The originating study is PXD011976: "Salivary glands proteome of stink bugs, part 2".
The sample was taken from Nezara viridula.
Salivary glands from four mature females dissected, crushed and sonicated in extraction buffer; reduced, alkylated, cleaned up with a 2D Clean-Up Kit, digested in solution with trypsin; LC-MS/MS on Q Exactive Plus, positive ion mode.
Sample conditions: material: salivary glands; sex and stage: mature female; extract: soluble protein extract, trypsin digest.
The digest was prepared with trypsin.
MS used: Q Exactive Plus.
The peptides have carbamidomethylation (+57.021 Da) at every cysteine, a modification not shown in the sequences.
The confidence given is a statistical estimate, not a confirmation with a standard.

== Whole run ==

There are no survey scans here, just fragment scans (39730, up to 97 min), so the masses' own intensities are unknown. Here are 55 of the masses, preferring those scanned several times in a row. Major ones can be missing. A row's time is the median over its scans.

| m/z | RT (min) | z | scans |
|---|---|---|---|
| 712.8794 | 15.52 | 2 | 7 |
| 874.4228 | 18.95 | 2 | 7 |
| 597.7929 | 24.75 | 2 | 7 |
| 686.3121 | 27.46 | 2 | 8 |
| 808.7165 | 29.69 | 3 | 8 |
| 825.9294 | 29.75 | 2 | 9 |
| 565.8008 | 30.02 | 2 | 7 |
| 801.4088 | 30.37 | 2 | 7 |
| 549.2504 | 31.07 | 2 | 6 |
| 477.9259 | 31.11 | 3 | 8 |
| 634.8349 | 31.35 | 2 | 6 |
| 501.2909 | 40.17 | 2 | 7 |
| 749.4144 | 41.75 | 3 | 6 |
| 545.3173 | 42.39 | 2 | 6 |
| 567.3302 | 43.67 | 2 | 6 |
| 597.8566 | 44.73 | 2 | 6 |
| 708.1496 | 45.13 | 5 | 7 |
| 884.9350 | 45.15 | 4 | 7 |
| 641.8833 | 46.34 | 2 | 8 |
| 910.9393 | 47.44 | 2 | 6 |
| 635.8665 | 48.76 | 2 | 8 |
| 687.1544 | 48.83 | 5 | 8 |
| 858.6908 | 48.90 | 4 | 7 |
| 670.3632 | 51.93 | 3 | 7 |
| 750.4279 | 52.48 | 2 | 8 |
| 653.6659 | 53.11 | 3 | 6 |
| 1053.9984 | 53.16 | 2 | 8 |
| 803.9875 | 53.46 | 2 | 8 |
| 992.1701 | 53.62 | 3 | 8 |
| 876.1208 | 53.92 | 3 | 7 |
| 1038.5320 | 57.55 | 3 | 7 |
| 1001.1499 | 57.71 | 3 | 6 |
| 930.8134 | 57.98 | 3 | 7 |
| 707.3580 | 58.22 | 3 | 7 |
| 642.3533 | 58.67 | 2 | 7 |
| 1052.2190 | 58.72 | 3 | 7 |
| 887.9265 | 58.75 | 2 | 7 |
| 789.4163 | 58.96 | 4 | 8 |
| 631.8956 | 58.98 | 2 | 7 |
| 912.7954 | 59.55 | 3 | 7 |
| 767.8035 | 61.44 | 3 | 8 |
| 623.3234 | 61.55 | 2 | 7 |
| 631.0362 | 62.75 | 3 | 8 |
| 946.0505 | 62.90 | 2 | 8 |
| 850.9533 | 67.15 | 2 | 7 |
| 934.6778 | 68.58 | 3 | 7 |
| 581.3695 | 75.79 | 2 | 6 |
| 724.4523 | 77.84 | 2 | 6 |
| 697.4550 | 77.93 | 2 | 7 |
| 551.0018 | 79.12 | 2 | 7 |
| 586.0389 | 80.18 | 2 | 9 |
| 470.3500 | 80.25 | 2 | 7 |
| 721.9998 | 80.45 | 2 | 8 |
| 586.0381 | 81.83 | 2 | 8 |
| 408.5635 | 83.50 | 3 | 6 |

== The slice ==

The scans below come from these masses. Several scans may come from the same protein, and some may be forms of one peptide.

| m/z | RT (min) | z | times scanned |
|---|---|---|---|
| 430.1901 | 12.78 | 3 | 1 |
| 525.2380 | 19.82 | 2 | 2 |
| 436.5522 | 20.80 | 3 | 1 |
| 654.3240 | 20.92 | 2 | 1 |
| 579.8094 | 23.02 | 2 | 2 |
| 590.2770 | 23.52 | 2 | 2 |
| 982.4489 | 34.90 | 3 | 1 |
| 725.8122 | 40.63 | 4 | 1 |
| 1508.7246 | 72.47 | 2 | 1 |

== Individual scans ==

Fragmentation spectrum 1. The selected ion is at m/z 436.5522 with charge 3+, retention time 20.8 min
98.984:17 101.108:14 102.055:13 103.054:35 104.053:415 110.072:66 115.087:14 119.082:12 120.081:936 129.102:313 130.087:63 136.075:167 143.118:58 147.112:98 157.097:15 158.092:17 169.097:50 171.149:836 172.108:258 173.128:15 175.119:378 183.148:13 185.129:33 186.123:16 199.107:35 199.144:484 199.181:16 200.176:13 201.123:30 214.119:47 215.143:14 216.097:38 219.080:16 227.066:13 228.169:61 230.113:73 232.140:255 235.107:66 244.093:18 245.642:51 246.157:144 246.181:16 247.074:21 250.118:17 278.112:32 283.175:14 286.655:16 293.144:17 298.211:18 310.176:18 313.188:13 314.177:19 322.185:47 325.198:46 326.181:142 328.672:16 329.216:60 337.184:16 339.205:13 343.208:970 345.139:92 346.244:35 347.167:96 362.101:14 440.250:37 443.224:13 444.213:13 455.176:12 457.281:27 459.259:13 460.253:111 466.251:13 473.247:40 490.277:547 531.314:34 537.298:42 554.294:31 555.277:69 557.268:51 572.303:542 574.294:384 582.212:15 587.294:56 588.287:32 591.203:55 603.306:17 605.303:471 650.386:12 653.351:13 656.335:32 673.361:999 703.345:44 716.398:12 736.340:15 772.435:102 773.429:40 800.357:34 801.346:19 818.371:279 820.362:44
Candidates:
* KVTQDMDFPAR, secure
Protein: Salivary secreted peptide (NEZAVI_LOCUS13251, A0A9P0MVD9)
Marked peaks:
* 175.119 = y1 +R
* 246.157 = y2 +A
* 343.208 = y3 +P
* 172.108 = y3^2
* 490.277 = y4 +F
* 245.642 = y4^2
* 605.303 = y5 +D
* 736.340 = y6 +M
* 228.169 = b2 +KV
* 329.216 = b3 +T
* 457.281 = b4 +Q
* 572.303 = b5 +D
* 286.655 = b5^2
* 703.345 = b6 +M
* 818.371 = b7 +D
* 158.092 = y1-NH3
* 325.198 = y3-H2O
* 326.181 = y3-NH3
* 473.247 = y4-NH3
* 587.294 = y5-H2O
* 440.250 = b4-NH3
* 554.294 = b5-H2O
* 555.277 = b5-NH3
* 800.357 = b7-H2O
* 801.346 = b7-NH3
* 101.108 = a1
* 200.176 = a2
* 169.097 = internal PA
* 173.128 = internal VT-CO
* 201.123 = internal VT
* 216.097 = internal QD-CO
* 219.080 = internal DM-CO
* 230.113 = internal TQ
* 244.093 = internal QD
* 247.074 = internal DM
* 345.139 = internal TQD
* 362.101 = internal DMD
* 104.053 = Imm-M
* 120.081 = Imm-F

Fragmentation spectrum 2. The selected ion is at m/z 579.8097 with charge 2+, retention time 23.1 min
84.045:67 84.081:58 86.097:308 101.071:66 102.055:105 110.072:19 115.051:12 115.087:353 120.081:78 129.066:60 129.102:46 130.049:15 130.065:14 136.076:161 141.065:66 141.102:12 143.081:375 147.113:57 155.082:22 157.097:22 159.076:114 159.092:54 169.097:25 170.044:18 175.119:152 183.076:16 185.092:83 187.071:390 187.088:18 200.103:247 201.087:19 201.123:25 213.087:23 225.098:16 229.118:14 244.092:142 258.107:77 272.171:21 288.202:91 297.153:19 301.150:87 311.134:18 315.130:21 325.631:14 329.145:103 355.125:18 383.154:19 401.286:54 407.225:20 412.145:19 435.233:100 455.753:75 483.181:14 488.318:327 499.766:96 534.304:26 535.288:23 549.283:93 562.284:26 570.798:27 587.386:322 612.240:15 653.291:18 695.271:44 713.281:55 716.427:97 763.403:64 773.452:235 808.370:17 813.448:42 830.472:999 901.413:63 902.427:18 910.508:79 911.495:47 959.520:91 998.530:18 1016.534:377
Candidates:
* AAGEGGEVSIIR, secure
Protein: Salivary secreted peptide (NEZAVI_LOCUS13251, A0A9P0MVD9)
Marked peaks:
* 175.119 = y1 +R
* 288.202 = y2 +I
* 401.286 = y3 +I
* 488.318 = y4 +S
* 587.386 = y5 +V
* 716.427 = y6 +E
* 773.452 = y7 +G
* 830.472 = y8 +G
* 959.520 = y9 +E
* 1016.534 = y10 +G
* 143.081 = b2 +AA
* 200.103 = b3 +G
* 329.145 = b4 +E
* 813.448 = y8-NH3
* 407.225 = y8-NH3^2
* 998.530 = y10-H2O
* 499.766 = y10-H2O^2
* 535.288 = y11-H2O^2
* 311.134 = b4-H2O
* 653.291 = b8-H2O
* 115.087 = a2
* 301.150 = a4
* 570.798 = p-H2O^2
* 101.071 = internal AG-CO
* 115.051 = internal GG
* 129.066 = internal AG
* 159.076 = internal GE-CO
* 187.071 = internal GE
* 201.123 = internal SI
* 229.118 = internal EV
* 244.092 = internal GEG
* 258.107 = internal AGE
* 315.130 = internal AGEG
* 84.045 = Imm-E-H2O
* 86.097 = Imm-L/I
* 102.055 = Imm-E

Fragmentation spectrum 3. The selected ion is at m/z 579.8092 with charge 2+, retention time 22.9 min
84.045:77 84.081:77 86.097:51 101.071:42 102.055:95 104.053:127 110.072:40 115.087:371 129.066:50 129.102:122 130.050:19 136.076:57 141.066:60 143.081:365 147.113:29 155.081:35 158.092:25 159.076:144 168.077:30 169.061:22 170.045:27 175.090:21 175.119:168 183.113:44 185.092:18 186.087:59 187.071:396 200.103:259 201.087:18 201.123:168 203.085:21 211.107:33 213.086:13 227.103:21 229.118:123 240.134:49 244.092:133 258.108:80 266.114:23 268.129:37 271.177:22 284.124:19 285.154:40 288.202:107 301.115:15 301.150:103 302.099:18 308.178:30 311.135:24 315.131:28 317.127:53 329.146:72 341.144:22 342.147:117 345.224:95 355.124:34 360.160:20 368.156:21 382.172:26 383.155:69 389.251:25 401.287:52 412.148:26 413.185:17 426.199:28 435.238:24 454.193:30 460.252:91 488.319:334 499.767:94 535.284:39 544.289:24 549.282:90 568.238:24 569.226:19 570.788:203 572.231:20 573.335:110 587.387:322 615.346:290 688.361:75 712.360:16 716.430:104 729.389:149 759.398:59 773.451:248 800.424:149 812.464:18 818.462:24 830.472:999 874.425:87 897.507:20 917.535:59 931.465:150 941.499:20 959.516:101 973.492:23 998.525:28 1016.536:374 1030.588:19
The same precursor as scan 2 and at about the same time. The peaks in common include that scan's y3, y4, y5, y6, y7, y8, y9 and y10.
Candidates:
* AAGEGGEVSIIR, secure
Protein: Salivary secreted peptide (NEZAVI_LOCUS13251, A0A9P0MVD9)
Marked peaks:
* 175.119 = y1 +R
* 288.202 = y2 +I
* 401.287 = y3 +I
* 488.319 = y4 +S
* 587.387 = y5 +V
* 716.430 = y6 +E
* 773.451 = y7 +G
* 830.472 = y8 +G
* 959.516 = y9 +E
* 1016.536 = y10 +G
* 544.289 = y11^2 +A
* 143.081 = b2 +AA
* 200.103 = b3 +G
* 329.146 = b4 +E
* 572.231 = b7 +GGE
* 158.092 = y1-NH3
* 271.177 = y2-NH3
* 812.464 = y8-H2O
* 941.499 = y9-H2O
* 998.525 = y10-H2O
* 499.767 = y10-H2O^2
* 535.284 = y11-H2O^2
* 311.135 = b4-H2O
* 368.156 = b5-H2O
* 115.087 = a2
* 301.150 = a4
* 101.071 = internal AG-CO
* 129.066 = internal AG
* 159.076 = internal GE-CO
* 169.061 = internal GE-H2O
* 183.113 = internal SI-H2O
* 187.071 = internal GE
* 201.123 = internal SI
* 211.107 = internal EV-H2O
* 229.118 = internal EV
* 244.092 = internal GEG
* 258.108 = internal AGE
* 301.115 = internal GEGG
* 315.131 = internal AGEG
* 84.045 = Imm-E-H2O
* 86.097 = Imm-L/I
* 102.055 = Imm-E

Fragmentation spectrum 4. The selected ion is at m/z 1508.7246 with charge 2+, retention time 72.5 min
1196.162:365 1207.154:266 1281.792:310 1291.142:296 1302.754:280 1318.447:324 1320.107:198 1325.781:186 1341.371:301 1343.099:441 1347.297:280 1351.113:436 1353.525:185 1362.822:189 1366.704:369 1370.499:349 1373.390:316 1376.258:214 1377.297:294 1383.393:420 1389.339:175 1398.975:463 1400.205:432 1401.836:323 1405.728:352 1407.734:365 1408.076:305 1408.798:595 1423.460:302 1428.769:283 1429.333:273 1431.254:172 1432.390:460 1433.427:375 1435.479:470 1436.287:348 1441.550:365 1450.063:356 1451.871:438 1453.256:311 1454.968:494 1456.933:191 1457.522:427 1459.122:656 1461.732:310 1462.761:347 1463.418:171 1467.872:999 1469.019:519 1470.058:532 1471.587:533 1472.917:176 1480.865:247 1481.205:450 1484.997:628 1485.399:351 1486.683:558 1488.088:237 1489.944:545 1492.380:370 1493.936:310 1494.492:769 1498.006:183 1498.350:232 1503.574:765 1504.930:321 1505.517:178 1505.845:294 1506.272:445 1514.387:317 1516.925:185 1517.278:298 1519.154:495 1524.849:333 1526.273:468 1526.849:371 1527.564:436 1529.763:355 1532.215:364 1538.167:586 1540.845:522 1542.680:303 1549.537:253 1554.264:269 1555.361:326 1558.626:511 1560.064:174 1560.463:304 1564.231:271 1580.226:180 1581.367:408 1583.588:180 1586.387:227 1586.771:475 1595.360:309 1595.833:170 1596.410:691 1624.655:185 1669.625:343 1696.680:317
Candidates: unassigned

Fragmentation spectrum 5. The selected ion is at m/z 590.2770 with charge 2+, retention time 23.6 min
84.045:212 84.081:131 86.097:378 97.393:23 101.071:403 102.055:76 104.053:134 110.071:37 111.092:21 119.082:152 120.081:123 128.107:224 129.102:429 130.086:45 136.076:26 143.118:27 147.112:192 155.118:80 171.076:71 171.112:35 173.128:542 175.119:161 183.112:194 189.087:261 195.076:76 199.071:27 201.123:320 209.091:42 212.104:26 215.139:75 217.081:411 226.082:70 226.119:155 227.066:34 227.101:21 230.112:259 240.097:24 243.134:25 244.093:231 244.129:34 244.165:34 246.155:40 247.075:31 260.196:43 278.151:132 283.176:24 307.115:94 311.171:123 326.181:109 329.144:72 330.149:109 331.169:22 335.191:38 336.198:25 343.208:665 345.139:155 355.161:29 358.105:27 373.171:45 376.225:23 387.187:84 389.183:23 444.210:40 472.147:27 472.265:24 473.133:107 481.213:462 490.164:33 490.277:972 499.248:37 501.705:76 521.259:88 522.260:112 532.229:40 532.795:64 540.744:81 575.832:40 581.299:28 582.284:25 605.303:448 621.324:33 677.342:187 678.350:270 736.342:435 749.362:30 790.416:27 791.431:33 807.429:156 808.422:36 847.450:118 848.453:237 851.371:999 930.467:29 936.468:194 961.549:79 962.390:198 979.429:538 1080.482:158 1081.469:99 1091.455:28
Relative to scan 1, this peptide measures about 128.10 Da lighter. Recurring here: that scan's y1, y2, y3, y4, y5 and y6. Moved by the same mass: scan 1's b3 to 201.123 (b2 here), b5 to 444.210 (b4 here).
Candidates:
* VTQDMDFPAR, secure
Protein: Salivary secreted peptide (NEZAVI_LOCUS13251, A0A9P0MVD9)
Marked peaks:
* 175.119 = y1 +R
* 246.155 = y2 +A
* 343.208 = y3 +P
* 490.277 = y4 +F
* 605.303 = y5 +D
* 736.342 = y6 +M
* 851.371 = y7 +D
* 979.429 = y8 +Q
* 1080.482 = y9 +T
* 540.744 = y9^2
* 201.123 = b2 +VT
* 444.210 = b4 +QD
* 326.181 = y3-NH3
* 472.265 = y4-H2O
* 481.213 = y8-H2O^2
* 532.229 = y9-NH3^2
* 183.112 = b2-H2O
* 311.171 = b3-H2O
* 173.128 = a2
* 212.104 = internal TQ-H2O
* 230.112 = internal TQ
* 244.093 = internal QD
* 247.075 = internal DM
* 345.139 = internal TQD
* 84.045 = Imm-Q-NH3
* 101.071 = Imm-Q
* 104.053 = Imm-M
* 120.081 = Imm-F
Likely co-fragmented peptide: SELGIGVGETSK, 2+, precursor 588.81. Ions: y1 147.112, b2 217.081, y3 335.191, b4 387.187, y5 521.259, y7 677.342, y9 847.450

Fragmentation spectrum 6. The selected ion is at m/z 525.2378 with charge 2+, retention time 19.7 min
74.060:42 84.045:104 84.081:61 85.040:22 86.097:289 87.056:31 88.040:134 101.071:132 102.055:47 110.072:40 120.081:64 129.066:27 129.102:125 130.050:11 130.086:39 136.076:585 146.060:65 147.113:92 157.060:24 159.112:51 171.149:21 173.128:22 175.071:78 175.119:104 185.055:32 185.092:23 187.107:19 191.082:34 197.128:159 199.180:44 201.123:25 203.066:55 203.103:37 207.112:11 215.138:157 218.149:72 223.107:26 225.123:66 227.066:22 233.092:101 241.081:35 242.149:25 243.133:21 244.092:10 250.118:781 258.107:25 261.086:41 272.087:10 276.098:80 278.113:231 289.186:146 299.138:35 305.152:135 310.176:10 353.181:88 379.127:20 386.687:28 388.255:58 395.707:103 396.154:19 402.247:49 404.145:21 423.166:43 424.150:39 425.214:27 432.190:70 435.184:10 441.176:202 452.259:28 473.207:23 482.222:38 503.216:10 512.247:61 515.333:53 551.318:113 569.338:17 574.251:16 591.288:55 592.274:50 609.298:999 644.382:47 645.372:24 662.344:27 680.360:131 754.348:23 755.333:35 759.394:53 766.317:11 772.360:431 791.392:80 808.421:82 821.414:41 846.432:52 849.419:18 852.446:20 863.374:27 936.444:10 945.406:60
Candidates:
* NYYPSYSR, secure
Protein: Salivary secreted peptide (NEZAVI_LOCUS13251, A0A9P0MVD9)
Marked peaks:
* 175.119 = y1 +R
* 425.214 = y3 +YS
* 512.247 = y4 +S
* 609.298 = y5 +P
* 305.152 = y5^2
* 772.360 = y6 +Y
* 386.687 = y6^2
* 278.113 = b2 +NY
* 441.176 = b3 +Y
* 591.288 = y5-H2O
* 592.274 = y5-NH3
* 754.348 = y6-H2O
* 755.333 = y6-NH3
* 261.086 = b2-NH3
* 423.166 = b3-H2O
* 424.150 = b3-NH3
* 87.056 = a1
* 250.118 = a2
* 185.092 = internal PS
* 435.184 = internal PSYS
* 136.076 = Imm-Y

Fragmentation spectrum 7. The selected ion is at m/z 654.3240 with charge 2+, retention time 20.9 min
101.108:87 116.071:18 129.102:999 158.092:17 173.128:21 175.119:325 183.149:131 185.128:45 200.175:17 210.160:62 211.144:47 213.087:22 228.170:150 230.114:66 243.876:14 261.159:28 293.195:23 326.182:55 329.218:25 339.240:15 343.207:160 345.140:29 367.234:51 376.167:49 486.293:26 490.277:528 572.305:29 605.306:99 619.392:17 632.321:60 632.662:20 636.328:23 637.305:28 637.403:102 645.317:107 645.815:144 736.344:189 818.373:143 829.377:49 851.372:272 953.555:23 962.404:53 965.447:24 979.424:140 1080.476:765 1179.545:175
Same neutral mass as scan 1, in a different charge state and at about the same time. Shared peaks include scan 1's b3, b5, b7, y1, y3, y4, y5 and y6.
Candidates:
* KVTQDMDFPAR, secure
Protein: Salivary secreted peptide (NEZAVI_LOCUS13251, A0A9P0MVD9)
Marked peaks:
* 175.119 = y1 +R
* 343.207 = y3 +PA
* 490.277 = y4 +F
* 605.306 = y5 +D
* 736.344 = y6 +M
* 851.372 = y7 +D
* 979.424 = y8 +Q
* 1080.476 = y9 +T
* 1179.545 = y10 +V
* 228.170 = b2 +KV
* 329.218 = b3 +T
* 572.305 = b5 +QD
* 818.373 = b7 +MD
* 965.447 = b8 +F
* 158.092 = y1-NH3
* 326.182 = y3-NH3
* 962.404 = y8-NH3
* 210.160 = b2-H2O
* 211.144 = b2-NH3
* 101.108 = a1
* 200.175 = a2
* 645.317 = p-H2O^2
* 645.815 = p-NH3^2
* 230.114 = internal TQ
* 345.140 = internal TQD

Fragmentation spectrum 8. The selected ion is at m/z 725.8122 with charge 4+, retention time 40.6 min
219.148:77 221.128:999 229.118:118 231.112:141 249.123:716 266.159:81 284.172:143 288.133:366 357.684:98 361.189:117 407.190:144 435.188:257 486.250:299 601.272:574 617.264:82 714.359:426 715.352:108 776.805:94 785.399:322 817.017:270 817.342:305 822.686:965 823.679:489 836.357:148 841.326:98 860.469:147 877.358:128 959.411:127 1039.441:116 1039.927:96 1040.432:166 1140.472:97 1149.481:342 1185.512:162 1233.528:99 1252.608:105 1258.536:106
Candidates:
* FTGEPAGYCFVHFENDDEAIDAMHK, secure
Protein: tRNA selenocysteine-associated protein 1 (NEZAVI_LOCUS35, A0A9P0E1I4)
Marked peaks:
* 284.172 = y2 +HK
* 486.250 = y4 +AM
* 601.272 = y5 +D
* 714.359 = y6 +I
* 357.684 = y6^2
* 785.399 = y7 +A
* 1258.536 = y11
* 836.357 = y14^2 +HFE
* 1039.441 = y17^2 +CFV
* 1149.481 = y19^2 +GY
* 1233.528 = y21^2 +PA
* 822.686 = y21^3
* 249.123 = b2 +FT
* 435.188 = b4 +GE
* 266.159 = y2-H2O
* 1140.472 = y19-H2O^2
* 231.112 = b2-H2O
* 288.133 = b3-H2O
* 221.128 = a2
* 407.190 = a4
* 229.118 = internal ID

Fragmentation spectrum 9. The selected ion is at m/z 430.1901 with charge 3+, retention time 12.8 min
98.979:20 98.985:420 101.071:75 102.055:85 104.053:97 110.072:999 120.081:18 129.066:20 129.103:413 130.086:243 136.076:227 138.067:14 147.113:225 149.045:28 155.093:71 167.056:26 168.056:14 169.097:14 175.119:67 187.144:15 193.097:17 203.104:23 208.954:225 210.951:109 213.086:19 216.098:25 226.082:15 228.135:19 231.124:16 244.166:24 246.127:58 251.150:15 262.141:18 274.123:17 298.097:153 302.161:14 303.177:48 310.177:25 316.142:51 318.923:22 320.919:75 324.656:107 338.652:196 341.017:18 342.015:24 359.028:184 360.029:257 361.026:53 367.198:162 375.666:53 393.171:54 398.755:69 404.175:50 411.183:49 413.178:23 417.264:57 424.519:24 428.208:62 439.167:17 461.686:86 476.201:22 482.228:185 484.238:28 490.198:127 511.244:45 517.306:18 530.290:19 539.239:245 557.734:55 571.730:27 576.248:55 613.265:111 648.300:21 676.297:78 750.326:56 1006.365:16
Candidates:
* HCLQHMN(deam)GYK, secure
Protein: tRNA selenocysteine-associated protein 1 (NEZAVI_LOCUS35, A0A9P0E1I4)
Marked peaks:
* 147.113 = y1 +K
* 310.177 = y2 +Y
* 367.198 = y3 +G
* 482.228 = y4 +N(deam)
* 613.265 = y5 +M
* 750.326 = y6 +H
* 375.666 = y6^2
* 576.248 = y9^2 +CLQ
* 298.097 = b2 +HC
* 411.183 = b3 +L
* 539.239 = b4 +Q
* 676.297 = b5 +H
* 338.652 = b5^2
* 404.175 = b6^2 +M
* 461.686 = b7^2 +N(deam)
* 490.198 = b8^2 +G
* 571.730 = b9^2 +Y
* 129.103 = y1-H2O
* 130.086 = y1-NH3
* 393.171 = b3-H2O
* 511.244 = a4
* 648.300 = a5
* 424.519 = p-NH3^3
* 246.127 = internal CL-CO
* 274.123 = internal CL
* 101.071 = Imm-Q
* 104.053 = Imm-M
* 110.072 = Imm-H
* 136.076 = Imm-Y

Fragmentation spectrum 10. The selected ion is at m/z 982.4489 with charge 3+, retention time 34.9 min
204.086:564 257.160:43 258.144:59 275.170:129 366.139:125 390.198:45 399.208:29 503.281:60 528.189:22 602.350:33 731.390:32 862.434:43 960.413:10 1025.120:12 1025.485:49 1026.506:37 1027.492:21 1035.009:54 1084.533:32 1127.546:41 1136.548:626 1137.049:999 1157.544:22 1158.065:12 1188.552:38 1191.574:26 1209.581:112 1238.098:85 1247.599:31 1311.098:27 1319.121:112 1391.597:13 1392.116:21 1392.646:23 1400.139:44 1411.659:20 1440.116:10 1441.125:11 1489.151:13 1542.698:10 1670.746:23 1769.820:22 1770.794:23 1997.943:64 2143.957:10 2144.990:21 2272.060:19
Candidates:
* NQRPN(HexNAc2Hex2Fuc1)GTIYYMEVLDQK, probable
Protein: Salivary secreted peptide (NEZAVI_LOCUS13251, A0A9P0MVD9)
Marked peaks:
* 275.170 = y2 +QK
* 390.198 = y3 +D
* 503.281 = y4 +L
* 602.350 = y5 +V
* 731.390 = y6 +E
* 862.434 = y7 +M
* 1025.485 = y8 +Y
* 1188.552 = y9 +Y
* 399.208 = b3 +NQR
* 257.160 = y2-H2O
* 258.144 = y2-NH3
* 1026.506 = b9-H2O
* 1027.492 = b9-NH3
* 204.086 = HexNAc
* 366.139 = HexHexNAc
* 528.189 = Hex2HexNAc
* 1035.009 = Y0^2
* 1136.548 = Y1^2
* 1209.581 = Y1+Fuc^2
* 1319.121 = Y3^2
* 1400.139 = Y4^2
* 1137.049 = Y1^2+i

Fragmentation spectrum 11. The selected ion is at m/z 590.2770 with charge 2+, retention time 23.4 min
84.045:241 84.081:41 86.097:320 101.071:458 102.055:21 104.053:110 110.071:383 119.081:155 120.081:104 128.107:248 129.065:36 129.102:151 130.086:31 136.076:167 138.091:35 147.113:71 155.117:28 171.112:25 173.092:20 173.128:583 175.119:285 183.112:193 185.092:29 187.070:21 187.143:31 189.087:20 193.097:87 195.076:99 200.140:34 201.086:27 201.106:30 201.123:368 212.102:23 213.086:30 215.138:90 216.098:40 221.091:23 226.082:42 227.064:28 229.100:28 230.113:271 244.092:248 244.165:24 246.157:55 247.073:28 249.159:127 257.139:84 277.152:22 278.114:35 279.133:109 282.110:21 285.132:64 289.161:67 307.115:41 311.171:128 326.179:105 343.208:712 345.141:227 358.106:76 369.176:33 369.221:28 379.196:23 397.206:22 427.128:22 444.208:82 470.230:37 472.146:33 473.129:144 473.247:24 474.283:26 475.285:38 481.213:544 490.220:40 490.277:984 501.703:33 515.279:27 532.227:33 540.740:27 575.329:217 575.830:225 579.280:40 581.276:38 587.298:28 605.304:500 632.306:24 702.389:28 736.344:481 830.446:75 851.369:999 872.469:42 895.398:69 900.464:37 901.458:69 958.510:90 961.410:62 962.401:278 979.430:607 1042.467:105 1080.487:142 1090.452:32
The same precursor as scan 5 and at about the same time. Shared peaks include that scan's y3, y4, y5, y6, y7, y8, y9 and y9^2.
Candidates:
* VTQDMDFPAR, secure
Protein: Salivary secreted peptide (NEZAVI_LOCUS13251, A0A9P0MVD9)
Marked peaks:
* 175.119 = y1 +R
* 246.157 = y2 +A
* 343.208 = y3 +P
* 490.277 = y4 +F
* 605.304 = y5 +D
* 736.344 = y6 +M
* 851.369 = y7 +D
* 979.430 = y8 +Q
* 490.220 = y8^2
* 1080.487 = y9 +T
* 540.740 = y9^2
* 201.123 = b2 +VT
* 444.208 = b4 +QD
* 326.179 = y3-NH3
* 473.247 = y4-NH3
* 587.298 = y5-H2O
* 962.401 = y8-NH3
* 481.213 = y8-H2O^2
* 532.227 = y9-NH3^2
* 183.112 = b2-H2O
* 311.171 = b3-H2O
* 173.128 = a2
* 581.276 = p-H2O^2
* 212.102 = internal TQ-H2O
* 216.098 = internal QD-CO
* 230.113 = internal TQ
* 244.092 = internal QD
* 247.073 = internal DM
* 345.141 = internal TQD
* 84.045 = Imm-Q-NH3
* 101.071 = Imm-Q
* 104.053 = Imm-M
* 120.081 = Imm-F

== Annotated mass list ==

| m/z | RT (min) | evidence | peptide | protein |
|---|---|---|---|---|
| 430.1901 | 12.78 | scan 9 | HCLQHMN(deam)GYK | tRNA selenocysteine-associated protein 1 (A0A9P0E1I4) |
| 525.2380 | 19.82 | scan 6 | NYYPSYSR | Salivary secreted peptide (A0A9P0MVD9) |
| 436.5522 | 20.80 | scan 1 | KVTQDMDFPAR | Salivary secreted peptide (A0A9P0MVD9) |
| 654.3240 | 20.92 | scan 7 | KVTQDMDFPAR | Salivary secreted peptide (A0A9P0MVD9) |
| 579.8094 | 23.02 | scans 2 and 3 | AAGEGGEVSIIR | Salivary secreted peptide (A0A9P0MVD9) |
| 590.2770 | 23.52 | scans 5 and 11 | VTQDMDFPAR | Salivary secreted peptide (A0A9P0MVD9) |
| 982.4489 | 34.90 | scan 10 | NQRPN(HexNAc2Hex2Fuc1)GTIYYMEVLDQK | Salivary secreted peptide (A0A9P0MVD9) |
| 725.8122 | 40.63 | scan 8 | FTGEPAGYCFVHFENDDEAIDAMHK | tRNA selenocysteine-associated protein 1 (A0A9P0E1I4) |
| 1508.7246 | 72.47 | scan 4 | unassigned | - |

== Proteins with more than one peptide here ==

- Scans 1, 2, 3, 5, 6, 7, 10 and 11: 5 peptides of Salivary secreted peptide (NEZAVI_LOCUS13251, A0A9P0MVD9). These scans cover residues 26-33 and 113-152 of its 181 residues.
- Scans 8 and 9: 2 peptides of tRNA selenocysteine-associated protein 1 (NEZAVI_LOCUS35, A0A9P0E1I4). These scans cover residues 46-70 and 159-168 of its 332 residues.